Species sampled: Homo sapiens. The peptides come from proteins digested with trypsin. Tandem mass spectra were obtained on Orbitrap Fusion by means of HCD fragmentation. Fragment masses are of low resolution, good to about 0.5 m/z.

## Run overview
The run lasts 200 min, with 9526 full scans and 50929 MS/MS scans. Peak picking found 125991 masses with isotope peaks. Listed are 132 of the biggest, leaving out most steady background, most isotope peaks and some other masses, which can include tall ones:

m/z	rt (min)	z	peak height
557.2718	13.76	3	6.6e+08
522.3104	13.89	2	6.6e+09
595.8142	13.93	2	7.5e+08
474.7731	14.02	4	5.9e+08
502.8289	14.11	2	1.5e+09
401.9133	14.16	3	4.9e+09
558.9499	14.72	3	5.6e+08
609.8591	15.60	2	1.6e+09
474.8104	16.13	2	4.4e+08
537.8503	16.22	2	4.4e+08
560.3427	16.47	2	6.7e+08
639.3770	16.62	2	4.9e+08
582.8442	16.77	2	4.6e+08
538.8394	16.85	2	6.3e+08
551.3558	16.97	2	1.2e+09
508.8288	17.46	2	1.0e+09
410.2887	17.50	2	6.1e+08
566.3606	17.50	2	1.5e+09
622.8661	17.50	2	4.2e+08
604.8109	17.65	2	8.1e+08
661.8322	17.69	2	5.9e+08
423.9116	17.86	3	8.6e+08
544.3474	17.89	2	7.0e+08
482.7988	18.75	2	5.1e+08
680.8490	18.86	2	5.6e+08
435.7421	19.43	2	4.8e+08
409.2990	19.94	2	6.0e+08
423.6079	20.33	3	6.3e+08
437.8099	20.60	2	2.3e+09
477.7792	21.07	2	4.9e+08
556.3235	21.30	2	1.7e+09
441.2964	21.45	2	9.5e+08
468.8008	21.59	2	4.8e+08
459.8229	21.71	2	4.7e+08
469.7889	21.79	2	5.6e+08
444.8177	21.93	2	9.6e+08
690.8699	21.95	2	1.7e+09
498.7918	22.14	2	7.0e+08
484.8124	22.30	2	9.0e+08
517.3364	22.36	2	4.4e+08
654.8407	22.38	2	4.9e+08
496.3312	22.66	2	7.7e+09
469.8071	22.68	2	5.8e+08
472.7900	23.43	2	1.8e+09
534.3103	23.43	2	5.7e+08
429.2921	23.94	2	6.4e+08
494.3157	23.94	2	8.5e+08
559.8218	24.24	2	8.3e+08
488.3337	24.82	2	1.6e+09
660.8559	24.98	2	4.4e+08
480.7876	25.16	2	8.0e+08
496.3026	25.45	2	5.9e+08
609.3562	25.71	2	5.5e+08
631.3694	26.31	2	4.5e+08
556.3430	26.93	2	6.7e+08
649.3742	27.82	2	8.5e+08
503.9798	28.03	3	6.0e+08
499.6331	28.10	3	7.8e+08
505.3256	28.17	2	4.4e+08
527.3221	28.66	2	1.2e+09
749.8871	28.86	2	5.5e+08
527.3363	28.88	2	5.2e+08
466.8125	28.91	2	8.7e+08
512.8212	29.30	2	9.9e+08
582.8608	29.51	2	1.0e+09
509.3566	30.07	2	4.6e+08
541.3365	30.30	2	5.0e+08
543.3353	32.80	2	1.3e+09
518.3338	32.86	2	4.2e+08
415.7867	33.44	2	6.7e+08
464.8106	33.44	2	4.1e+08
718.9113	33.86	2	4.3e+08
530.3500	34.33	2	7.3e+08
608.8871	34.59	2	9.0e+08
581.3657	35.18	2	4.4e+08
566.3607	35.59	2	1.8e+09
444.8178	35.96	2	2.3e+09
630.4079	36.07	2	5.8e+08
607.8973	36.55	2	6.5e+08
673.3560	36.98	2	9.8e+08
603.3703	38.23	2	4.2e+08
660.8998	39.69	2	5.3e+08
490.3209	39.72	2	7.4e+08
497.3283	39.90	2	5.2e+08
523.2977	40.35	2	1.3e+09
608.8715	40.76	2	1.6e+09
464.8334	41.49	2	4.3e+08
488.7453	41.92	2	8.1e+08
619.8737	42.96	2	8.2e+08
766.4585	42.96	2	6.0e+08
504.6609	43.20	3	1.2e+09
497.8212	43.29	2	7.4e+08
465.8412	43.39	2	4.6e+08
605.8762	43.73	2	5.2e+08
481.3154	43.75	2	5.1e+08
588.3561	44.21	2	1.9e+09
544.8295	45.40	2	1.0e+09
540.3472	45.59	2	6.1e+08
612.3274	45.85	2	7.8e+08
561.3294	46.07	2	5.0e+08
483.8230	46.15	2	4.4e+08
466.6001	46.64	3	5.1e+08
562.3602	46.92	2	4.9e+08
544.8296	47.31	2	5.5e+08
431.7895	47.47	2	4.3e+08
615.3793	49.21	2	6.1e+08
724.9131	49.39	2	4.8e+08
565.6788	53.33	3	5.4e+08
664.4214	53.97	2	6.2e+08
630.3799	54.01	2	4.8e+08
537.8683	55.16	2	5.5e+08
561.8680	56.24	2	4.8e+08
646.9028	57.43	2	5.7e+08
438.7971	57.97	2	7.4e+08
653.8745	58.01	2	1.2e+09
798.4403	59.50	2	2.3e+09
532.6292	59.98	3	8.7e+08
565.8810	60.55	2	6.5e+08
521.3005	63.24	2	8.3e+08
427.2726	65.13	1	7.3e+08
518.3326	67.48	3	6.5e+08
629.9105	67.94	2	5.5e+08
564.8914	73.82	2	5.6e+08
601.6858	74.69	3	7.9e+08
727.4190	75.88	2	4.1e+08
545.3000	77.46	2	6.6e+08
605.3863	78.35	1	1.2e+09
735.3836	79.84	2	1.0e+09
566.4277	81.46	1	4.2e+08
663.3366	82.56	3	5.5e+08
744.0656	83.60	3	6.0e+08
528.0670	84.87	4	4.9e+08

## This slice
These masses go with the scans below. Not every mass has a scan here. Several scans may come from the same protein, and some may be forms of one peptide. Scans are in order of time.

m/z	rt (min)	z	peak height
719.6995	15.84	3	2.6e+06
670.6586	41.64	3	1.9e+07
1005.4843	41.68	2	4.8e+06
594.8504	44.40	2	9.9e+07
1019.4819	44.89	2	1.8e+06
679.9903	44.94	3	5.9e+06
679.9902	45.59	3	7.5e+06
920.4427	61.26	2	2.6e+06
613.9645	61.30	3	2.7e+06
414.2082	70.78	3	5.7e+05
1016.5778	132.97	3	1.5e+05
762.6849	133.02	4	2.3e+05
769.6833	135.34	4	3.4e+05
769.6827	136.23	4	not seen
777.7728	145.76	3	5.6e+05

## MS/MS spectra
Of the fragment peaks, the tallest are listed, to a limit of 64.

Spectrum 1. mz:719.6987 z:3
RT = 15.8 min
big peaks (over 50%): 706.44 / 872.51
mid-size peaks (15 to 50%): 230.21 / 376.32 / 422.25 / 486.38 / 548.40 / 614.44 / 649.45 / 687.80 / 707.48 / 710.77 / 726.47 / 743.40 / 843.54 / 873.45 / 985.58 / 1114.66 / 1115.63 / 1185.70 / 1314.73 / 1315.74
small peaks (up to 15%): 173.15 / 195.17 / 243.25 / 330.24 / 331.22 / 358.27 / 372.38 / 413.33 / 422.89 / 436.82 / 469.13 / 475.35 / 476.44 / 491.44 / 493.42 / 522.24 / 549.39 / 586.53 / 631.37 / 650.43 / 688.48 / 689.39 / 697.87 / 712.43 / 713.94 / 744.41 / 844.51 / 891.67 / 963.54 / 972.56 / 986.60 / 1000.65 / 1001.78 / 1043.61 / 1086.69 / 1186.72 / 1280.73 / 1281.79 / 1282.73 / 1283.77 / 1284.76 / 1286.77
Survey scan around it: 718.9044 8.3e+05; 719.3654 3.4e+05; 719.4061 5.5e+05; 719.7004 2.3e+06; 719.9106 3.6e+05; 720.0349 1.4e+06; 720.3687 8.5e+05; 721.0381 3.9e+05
Fragment annotation: a1 (330.24) | b1 (358.27) | b4^2+ (372.38) | y1 (376.32) | y6^2+ (422.25) | b5^2+ (436.82) | b2 (486.38) | y2 (491.44) | b6^2+ (493.42) | y8^2+ (522.24) | y3 (548.40) | y3 M+1 (549.39) | a3 (586.53) | b3 (614.44) | y4-18 (631.37) | y4 (649.45) | y4 M+1 (650.43) | y5-18 (688.48) | y5-18 M+1 (689.39) | y5 (706.44) | y5 M+1 (707.48) | prec-18^3+ (713.94) | b10^2+ or b4-17 (726.47) | b4 (743.40) | b4 M+1 (744.41) | y6 (843.54) | b5 (872.51) | b5 M+1 (873.45) | b14^2+ or y14-18^2+ (891.67) | y7 (972.56) | b6 (985.58) | b6 M+1 (986.60) | y8 (1043.61) | b7 (1114.66) | b7 M+1 (1115.63) | b8 (1185.70) | b8 M+1 (1186.72) | b9 (1314.73) | b9 M+1 (1315.74)
Call: [TMT6plex]-QQQEELEAEHGTGDK[TMT6plex]
Chance of being right: 0.99
Source protein: Bystin (BYSL, Q13895)

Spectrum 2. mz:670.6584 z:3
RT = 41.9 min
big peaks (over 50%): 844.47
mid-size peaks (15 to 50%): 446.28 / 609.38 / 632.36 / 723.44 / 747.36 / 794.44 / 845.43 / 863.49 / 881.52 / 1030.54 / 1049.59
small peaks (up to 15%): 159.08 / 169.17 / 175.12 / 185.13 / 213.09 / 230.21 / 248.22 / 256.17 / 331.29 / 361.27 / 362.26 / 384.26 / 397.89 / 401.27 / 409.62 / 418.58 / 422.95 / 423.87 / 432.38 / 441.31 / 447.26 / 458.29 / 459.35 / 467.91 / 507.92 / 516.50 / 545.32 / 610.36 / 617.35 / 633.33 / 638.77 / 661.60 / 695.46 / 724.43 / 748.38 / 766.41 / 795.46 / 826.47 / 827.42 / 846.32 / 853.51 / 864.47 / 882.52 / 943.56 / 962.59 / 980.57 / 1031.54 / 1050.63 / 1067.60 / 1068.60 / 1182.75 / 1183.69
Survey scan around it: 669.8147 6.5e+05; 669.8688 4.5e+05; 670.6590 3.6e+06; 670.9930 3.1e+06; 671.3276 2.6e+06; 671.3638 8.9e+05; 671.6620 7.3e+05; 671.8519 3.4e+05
Fragment annotation: y1 (175.12) | b1 (331.29) | y3-17 (384.26) | b5^2+ (397.89) | y3 (401.27) | y8^2+ (422.95) | b2 (446.28) | b2 M+1 (447.26) | y4 (458.29) | y5 (545.32) | b3 (609.38) | b3 M+1 (610.36) | y6 (632.36) | y6 M+1 (633.33) | a4 (695.46) | b4 (723.44) | b4 M+1 (724.43) | y7 (747.36) | y7 M+1 (748.38) | a5 (766.41) | b5 (794.44) | b5 M+1 (795.46) | y8-18 (826.47) | y8-17 (827.42) | y8 (844.47) | y8 M+1 (845.43) | a6 (853.51) | b6-18 (863.49) | b6 (881.52) | b6 M+1 (882.52) | y9 (943.56) | b7-18 (962.59) | b7 (980.57) | y10 (1030.54) | y10 M+1 (1031.54) | b8-18 (1049.59) | b8-18 M+1 (1050.63) | b8 (1067.60) | b8 M+1 (1068.60)
Call: [TMT6plex]-TDYNASVSVPDSSGPER
Chance of being right: 0.99
Source protein: Heterogeneous nuclear ribonucleoprotein K (HNRNPK, P61978)

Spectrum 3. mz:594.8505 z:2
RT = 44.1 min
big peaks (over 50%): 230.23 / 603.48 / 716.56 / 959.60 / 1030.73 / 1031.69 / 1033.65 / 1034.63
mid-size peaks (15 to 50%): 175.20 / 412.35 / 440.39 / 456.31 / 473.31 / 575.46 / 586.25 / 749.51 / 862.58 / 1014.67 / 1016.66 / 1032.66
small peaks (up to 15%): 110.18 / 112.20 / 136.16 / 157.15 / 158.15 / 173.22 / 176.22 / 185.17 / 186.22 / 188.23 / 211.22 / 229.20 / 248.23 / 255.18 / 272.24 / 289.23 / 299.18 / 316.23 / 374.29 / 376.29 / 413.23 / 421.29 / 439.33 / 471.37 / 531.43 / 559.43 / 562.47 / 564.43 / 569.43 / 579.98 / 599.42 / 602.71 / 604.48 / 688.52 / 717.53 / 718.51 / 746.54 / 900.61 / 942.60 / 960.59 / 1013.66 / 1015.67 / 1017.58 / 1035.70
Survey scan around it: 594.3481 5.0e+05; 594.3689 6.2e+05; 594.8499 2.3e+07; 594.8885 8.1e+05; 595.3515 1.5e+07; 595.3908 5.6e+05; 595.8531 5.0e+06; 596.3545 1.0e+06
Fragment annotation: imm(Y) (136.16) | y1-18 (157.15) | y1-17 (158.15) | y1 (175.20) | y2-17 (272.24) | y2 (289.23) | y3 (376.29) | a2 (412.35) | b2 (440.39) | y4-17 (456.31) | y4 (473.31) | y5-17 (569.43) | a3 (575.46) | prec-18^2+ (586.25) | b3 (603.48) | b3 M+1 (604.48) | a4 (688.52) | b4 (716.56) | b4 M+1 (717.53) | y6 (749.51) | y7 (862.58) | b6 (900.61) | b7 (1014.67) | b7 M+1 (1015.67)
Call: [TMT6plex]-PLYIPSNR
Chance of being right: 0.99
Source protein: Glucosidase 2 subunit beta (PRKCSH, P14314)

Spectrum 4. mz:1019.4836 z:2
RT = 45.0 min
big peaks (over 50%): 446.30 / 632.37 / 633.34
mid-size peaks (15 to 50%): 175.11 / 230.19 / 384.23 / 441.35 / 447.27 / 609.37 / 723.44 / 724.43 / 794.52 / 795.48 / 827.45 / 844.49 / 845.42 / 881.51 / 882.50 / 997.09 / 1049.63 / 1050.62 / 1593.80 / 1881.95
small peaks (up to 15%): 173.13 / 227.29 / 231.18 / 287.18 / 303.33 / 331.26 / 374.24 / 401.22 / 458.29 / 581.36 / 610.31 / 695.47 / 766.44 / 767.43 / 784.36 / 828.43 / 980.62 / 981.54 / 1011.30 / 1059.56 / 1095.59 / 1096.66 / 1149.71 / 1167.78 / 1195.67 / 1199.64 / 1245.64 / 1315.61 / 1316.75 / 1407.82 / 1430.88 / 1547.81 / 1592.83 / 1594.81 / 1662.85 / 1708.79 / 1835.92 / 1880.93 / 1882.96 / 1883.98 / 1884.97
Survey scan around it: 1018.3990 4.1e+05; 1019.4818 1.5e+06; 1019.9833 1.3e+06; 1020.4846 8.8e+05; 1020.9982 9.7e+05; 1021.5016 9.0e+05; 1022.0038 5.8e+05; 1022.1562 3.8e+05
Against scan 2, this peptide measures about 28.00 Da heavier. Recurring here: scan 2's b5, b6, b7, y1, y3, y4, y6 and y8. Moved by the same mass: that scan's b8 to 1095.59.
Fragment annotation: y1 (175.11) | y2-17 (287.18) | a1 (303.33) | b1 (331.26) | y3-17 (384.23) | y3 (401.22) | y4-17 (441.35) | b2 (446.30) | b2 M+1 (447.27) | y4 (458.29) | a3 (581.36) | b3 (609.37) | b3 M+1 (610.31) | y6 (632.37) | y6 M+1 (633.34) | a4 (695.47) | b4 (723.44) | b4 M+1 (724.43) | a5 (766.44) | b5 (794.52) | y8-17 (827.45) | y8-17 M+1 (828.43) | y8 (844.49) | b6 (881.51) | b7 (980.62) | b8 (1095.59) | y13 (1315.61) | y15 (1592.83) | a16 (1835.92)
Call: [TMT6plex]-TDYNASVS[Formyl]VPDSSGPER
Chance of being right: 0.90
Source protein: Heterogeneous nuclear ribonucleoprotein K (HNRNPK, P61978)

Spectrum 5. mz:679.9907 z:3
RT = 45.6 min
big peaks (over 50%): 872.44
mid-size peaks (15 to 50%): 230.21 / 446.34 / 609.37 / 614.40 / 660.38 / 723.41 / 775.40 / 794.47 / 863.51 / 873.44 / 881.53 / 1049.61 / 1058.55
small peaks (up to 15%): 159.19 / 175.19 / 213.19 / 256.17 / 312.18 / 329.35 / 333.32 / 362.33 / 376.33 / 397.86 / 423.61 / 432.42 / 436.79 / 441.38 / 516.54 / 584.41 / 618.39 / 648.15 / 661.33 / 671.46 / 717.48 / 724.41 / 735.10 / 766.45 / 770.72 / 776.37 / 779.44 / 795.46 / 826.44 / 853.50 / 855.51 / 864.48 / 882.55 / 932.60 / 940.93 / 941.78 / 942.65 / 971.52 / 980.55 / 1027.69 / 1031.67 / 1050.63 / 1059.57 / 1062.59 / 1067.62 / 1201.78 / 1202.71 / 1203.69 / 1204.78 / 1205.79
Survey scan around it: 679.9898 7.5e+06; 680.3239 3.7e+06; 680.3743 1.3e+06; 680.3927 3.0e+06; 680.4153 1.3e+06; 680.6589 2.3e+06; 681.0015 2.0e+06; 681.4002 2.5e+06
Fragment annotation: y1 (175.19) | b4^2+ (362.33) | b5^2+ (397.86) | y8^2+ (436.79) | b2 (446.34) | b3 (609.37) | y6 (660.38) | y6 M+1 (661.33) | b4 (723.41) | b4 M+1 (724.41) | a5 (766.45) | y7 (775.40) | b5 (794.47) | b5 M+1 (795.46) | a6 (853.50) | b6-18 (863.51) | y8 (872.44) | y8 M+1 (873.44) | b6 (881.53) | b6 M+1 (882.55) | b16^2+ (932.60) | y9 (971.52) | b7 (980.55) | b8-18 (1049.61) | b8-18 M+1 (1050.63) | y10 (1058.55) | y10 M+1 (1059.57) | b8 (1067.62)
Call: [TMT6plex]-TDYNASVSVPDSS[Formyl]GPER
Chance of being right: 0.45
Next best: [TMT6plex]-TDYNASVSVPDS[Formyl]SGPER [0.45]
Source protein: Heterogeneous nuclear ribonucleoprotein K (HNRNPK, P61978)

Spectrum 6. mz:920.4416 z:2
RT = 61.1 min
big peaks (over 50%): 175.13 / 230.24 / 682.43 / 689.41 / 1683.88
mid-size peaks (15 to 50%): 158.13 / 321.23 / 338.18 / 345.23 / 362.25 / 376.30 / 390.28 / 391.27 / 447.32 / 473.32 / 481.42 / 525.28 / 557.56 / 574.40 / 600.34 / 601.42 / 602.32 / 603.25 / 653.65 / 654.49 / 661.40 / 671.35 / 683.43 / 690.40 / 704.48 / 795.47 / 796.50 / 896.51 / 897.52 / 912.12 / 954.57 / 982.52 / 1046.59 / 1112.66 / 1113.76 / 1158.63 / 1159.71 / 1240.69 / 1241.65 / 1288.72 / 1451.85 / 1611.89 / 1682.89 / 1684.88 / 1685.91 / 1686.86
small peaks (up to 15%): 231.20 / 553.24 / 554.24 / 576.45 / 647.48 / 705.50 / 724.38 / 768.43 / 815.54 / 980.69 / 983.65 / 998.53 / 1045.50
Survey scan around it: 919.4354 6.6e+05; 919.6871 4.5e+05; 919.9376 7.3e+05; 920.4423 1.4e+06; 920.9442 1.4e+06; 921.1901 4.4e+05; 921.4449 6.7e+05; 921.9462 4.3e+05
Fragment annotation: y1-17 (158.13) | y1 (175.13) | y2-17 (321.23) | y2 (338.18) | a1 (362.25) | b1 (390.28) | a2 (525.28) | b2 (553.24) | y4 (600.34) | a3 (654.49) | b3 (682.43) | b3 M+1 (683.43) | b4 (795.47) | b5 (896.51) | y8 (1045.50) | y9 (1158.63) | b8 (1240.69)
Call: [TMT6plex]-C[Carbamidomethyl]YELTTNEYVYR
Chance of being right: 0.99
Source protein: Glucosidase 2 subunit beta (PRKCSH, P14314)

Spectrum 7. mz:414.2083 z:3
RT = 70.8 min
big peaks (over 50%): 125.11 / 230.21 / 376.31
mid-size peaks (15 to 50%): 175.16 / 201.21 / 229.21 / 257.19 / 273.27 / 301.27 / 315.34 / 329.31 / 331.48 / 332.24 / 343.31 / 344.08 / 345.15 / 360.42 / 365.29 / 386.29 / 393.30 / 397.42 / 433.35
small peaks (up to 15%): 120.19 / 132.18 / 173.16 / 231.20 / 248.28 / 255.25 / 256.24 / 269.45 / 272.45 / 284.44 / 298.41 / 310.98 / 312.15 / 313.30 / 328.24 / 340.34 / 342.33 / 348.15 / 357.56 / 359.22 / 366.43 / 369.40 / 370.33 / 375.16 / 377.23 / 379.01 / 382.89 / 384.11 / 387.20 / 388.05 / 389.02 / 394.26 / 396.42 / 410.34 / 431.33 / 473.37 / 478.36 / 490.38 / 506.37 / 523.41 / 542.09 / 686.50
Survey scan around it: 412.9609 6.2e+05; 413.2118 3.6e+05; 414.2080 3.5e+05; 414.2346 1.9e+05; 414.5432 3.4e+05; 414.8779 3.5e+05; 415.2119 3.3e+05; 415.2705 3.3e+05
Fragment annotation: no assignments
Call: unassigned

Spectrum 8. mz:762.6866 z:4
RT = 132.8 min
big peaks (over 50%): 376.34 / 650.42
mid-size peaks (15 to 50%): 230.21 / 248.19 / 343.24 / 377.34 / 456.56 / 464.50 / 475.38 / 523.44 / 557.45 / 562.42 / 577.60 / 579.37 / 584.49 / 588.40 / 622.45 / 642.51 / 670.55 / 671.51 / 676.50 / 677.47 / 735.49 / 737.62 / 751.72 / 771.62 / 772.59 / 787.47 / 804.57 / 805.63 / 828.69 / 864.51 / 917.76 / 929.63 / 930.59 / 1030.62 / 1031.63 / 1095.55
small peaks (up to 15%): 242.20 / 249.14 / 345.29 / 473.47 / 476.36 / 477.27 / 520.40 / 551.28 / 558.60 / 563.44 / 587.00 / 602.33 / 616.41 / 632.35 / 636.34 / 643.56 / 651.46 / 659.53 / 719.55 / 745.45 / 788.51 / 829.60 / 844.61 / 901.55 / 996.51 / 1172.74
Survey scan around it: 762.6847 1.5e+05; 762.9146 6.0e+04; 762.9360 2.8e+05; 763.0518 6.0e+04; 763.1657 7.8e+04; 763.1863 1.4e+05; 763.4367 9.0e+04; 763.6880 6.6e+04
Fragment annotation: b1 (343.24) | y1 (376.34) | y1 M+1 (377.34) | y2 (475.38) | y2 M+1 (476.36) | b3 (557.45) | y3 (562.42) | y3 M+1 (563.44) | a4 (642.51) | b4 (670.55) | y4 (676.50) | b5 or b12^2+ (771.62) | y5 (804.57) | y5 M+1 (805.63) | b6 or b13^2+ (828.69) | y6 (917.76) | b7 (929.63) | y7 (1030.62) | b9 (1172.74)
Call: [TMT6plex]-IITITGTQDQIQNAQYLLQNSVK[TMT6plex]
Chance of being right: 0.99
Source protein: Heterogeneous nuclear ribonucleoprotein K (HNRNPK, P61978)

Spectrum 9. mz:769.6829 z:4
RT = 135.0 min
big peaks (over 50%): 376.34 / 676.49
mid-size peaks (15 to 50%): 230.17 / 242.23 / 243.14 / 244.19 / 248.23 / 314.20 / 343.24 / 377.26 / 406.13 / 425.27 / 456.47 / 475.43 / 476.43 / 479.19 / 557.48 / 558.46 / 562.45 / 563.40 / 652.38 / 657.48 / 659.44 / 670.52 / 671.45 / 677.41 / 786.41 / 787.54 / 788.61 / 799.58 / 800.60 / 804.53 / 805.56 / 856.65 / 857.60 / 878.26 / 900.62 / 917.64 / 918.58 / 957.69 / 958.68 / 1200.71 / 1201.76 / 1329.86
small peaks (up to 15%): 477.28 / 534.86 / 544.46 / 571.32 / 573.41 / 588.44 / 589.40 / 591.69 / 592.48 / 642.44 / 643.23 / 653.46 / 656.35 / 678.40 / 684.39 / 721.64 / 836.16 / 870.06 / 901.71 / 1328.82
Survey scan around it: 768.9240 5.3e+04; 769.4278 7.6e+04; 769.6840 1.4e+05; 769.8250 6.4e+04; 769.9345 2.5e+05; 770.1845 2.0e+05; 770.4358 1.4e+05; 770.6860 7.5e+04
Against scan 8, the neutral mass is about 27.99 Da heavier. The peaks in common include that scan's b3, b4, y1, y2, y3, y4, y5 and y6. Shifted by that mass: scan 8's b7 to 957.69, b9 to 1200.71.
Fragment annotation: b1 (343.24) | y1 (376.34) | y1 M+1 (377.26) | b2 (456.47) | y2 (475.43) | y2 M+1 (476.43) | y3-18 (544.46) | b3 (557.48) | b3 M+1 (558.46) | y3 (562.45) | y3 M+1 (563.40) | y4-17 (659.44) | b4 (670.52) | y4 (676.49) | y4 M+1 (677.41) | b11^2+ (721.64) | y5-17 (787.54) | y5-17 M+1 (788.61) | b5 (799.58) | y5 (804.53) | b6 (856.65) | b6 M+1 (857.60) | b14^2+ (878.26) | y6-17 (900.62) | y6 (917.64) | b7 (957.69) | b9 (1200.71) | b10 (1328.82)
Call: [TMT6plex]-IITIT[Formyl]GTQDQIQNAQYLLQNSVK[TMT6plex]
Chance of being right: 0.70
Next best: [TMT6plex]-IITITGT[Formyl]QDQIQNAQYLLQNSVK[TMT6plex] [0.10]; [TMT6plex]-IIT[Formyl]ITGTQDQIQNAQYLLQNSVK[TMT6plex] [0.05]
Source protein: Heterogeneous nuclear ribonucleoprotein K (HNRNPK, P61978)

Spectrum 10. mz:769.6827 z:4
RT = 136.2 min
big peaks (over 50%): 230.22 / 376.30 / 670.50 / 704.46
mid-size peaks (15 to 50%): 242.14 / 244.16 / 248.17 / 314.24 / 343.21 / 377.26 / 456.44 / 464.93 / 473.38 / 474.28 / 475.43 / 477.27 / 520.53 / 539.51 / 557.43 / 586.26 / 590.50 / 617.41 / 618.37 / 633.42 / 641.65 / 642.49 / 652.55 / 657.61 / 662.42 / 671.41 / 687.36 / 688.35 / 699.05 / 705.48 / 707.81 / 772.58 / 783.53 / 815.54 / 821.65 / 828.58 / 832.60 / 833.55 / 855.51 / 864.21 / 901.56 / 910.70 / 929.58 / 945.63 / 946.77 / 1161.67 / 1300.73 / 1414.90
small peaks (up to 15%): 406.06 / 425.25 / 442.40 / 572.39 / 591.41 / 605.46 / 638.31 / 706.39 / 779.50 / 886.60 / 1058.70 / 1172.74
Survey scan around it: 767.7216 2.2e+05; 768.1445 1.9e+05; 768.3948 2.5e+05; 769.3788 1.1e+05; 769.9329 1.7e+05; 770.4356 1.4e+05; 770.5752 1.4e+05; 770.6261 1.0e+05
Compared with scan 8, the neutral mass is about 27.98 Da heavier. Shared peaks include scan 8's b1, b3, b4, b7, b9, y1 and y2. Moved by the same mass: scan 8's y3 to 590.50, y4 to 704.46, y5 to 832.60, y6 to 945.63, y7 to 1058.70.
Fragment annotation: b1 (343.21) | y1 (376.30) | y1 M+1 (377.26) | b2 (456.44) | y6^2+ (473.38) | y2 (475.43) | b3-18 (539.51) | b3 (557.43) | y3-18 (572.39) | y3 (590.50) | y3 M+1 (591.41) | a4 (642.49) | b4-18 (652.55) | b4 (670.50) | b4 M+1 (671.41) | y4 (704.46) | y4 M+1 (705.48) | b11^2+ (707.81) | y5-17 (815.54) | b6 (828.58) | y5 (832.60) | y5 M+1 (833.55) | b14^2+ (864.21) | b7 (929.58) | y6 (945.63) | y6 M+1 (946.77) | y7 (1058.70) | b9 (1172.74) | b10 (1300.73)
Call: [TMT6plex]-IITITGTQDQIQNAQYLLQNS[Formyl]VK[TMT6plex]
Chance of being right: 0.90
Source protein: Heterogeneous nuclear ribonucleoprotein K (HNRNPK, P61978)

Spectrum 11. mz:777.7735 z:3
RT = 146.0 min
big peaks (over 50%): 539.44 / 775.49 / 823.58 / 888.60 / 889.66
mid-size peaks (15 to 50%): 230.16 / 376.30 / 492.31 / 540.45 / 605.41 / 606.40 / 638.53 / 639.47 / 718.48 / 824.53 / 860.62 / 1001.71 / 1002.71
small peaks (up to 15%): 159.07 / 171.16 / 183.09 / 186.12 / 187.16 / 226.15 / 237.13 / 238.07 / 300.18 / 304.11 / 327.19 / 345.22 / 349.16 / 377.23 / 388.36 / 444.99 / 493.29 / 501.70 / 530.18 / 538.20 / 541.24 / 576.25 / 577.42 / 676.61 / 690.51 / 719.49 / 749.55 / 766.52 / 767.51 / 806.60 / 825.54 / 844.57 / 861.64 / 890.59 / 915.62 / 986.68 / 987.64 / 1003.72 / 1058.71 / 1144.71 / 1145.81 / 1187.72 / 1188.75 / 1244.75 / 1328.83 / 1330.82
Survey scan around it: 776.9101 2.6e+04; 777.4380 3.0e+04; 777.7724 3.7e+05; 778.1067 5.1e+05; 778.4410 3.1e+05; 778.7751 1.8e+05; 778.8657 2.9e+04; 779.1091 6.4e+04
Fragment annotation: y1 (376.30) | b6^2+ (444.99) | b2 (492.31) | b2 M+1 (493.29) | y2 (539.44) | y2 M+1 (540.45) | a3 (577.42) | b3 (605.41) | b3 M+1 (606.40) | y3 (638.53) | y3 M+1 (639.47) | a4 (690.51) | b4 (718.48) | b4 M+1 (719.49) | y4-17 (749.55) | y4 (766.52) | y4 M+1 (767.51) | b5 (775.49) | y5-17 (806.60) | y5 (823.58) | y5 M+1 (824.53) | a6 (860.62) | b6 (888.60) | y6 (986.68) | y6 M+1 (987.64) | b7 (1001.71) | b7 M+1 (1002.71) | b8 (1058.71) | y8 (1144.71) | y8 M+1 (1145.81) | b9 (1187.72) | b10 (1244.75) | y10 (1330.82)
Call: [TMT6plex]-FDIIGIIGEGTYGQVYK[TMT6plex]
Chance of being right: 0.99
Source protein: Cyclin-dependent kinase 12 (CDK12, Q9NYV4) (or a close relative)

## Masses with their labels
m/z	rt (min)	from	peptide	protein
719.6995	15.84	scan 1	[TMT6plex]-QQQEELEAEHGTGDK[TMT6plex]	BYSL
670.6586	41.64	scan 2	[TMT6plex]-TDYNASVSVPDSSGPER	HNRNPK
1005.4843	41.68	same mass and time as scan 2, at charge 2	[TMT6plex]-TDYNASVSVPDSSGPER	HNRNPK
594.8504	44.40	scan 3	[TMT6plex]-PLYIPSNR	PRKCSH
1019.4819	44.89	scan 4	[TMT6plex]-TDYNASVS[Formyl]VPDSSGPER	HNRNPK
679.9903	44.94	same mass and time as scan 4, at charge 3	[TMT6plex]-TDYNASVS[Formyl]VPDSSGPER	HNRNPK
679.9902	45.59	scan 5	[TMT6plex]-TDYNASVSVPDSS[Formyl]GPER (site uncertain)	HNRNPK
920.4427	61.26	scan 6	[TMT6plex]-C[Carbamidomethyl]YELTTNEYVYR	PRKCSH
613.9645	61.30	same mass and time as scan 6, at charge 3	[TMT6plex]-C[Carbamidomethyl]YELTTNEYVYR	PRKCSH
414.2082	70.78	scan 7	unknown	-
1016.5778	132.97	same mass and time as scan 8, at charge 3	[TMT6plex]-IITITGTQDQIQNAQYLLQNSVK[TMT6plex]	HNRNPK
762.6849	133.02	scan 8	[TMT6plex]-IITITGTQDQIQNAQYLLQNSVK[TMT6plex]	HNRNPK
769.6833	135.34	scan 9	[TMT6plex]-IITIT[Formyl]GTQDQIQNAQYLLQNSVK[TMT6plex] (site uncertain)	HNRNPK
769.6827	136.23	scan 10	[TMT6plex]-IITITGTQDQIQNAQYLLQNS[Formyl]VK[TMT6plex]	HNRNPK
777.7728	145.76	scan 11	[TMT6plex]-FDIIGIIGEGTYGQVYK[TMT6plex]	CDK12 (or a close relative)

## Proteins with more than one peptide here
- Scans 2, 4, 5, 8, 9 and 10: 2 peptides of Heterogeneous nuclear ribonucleoprotein K (HNRNPK, P61978). These scans cover residues 70-86 and 434-456 of its 463 residues.
- Scans 3 and 6: 2 peptides of Glucosidase 2 subunit beta (PRKCSH, P14314). These scans cover residues 84-91 and 415-426 of its 528 residues.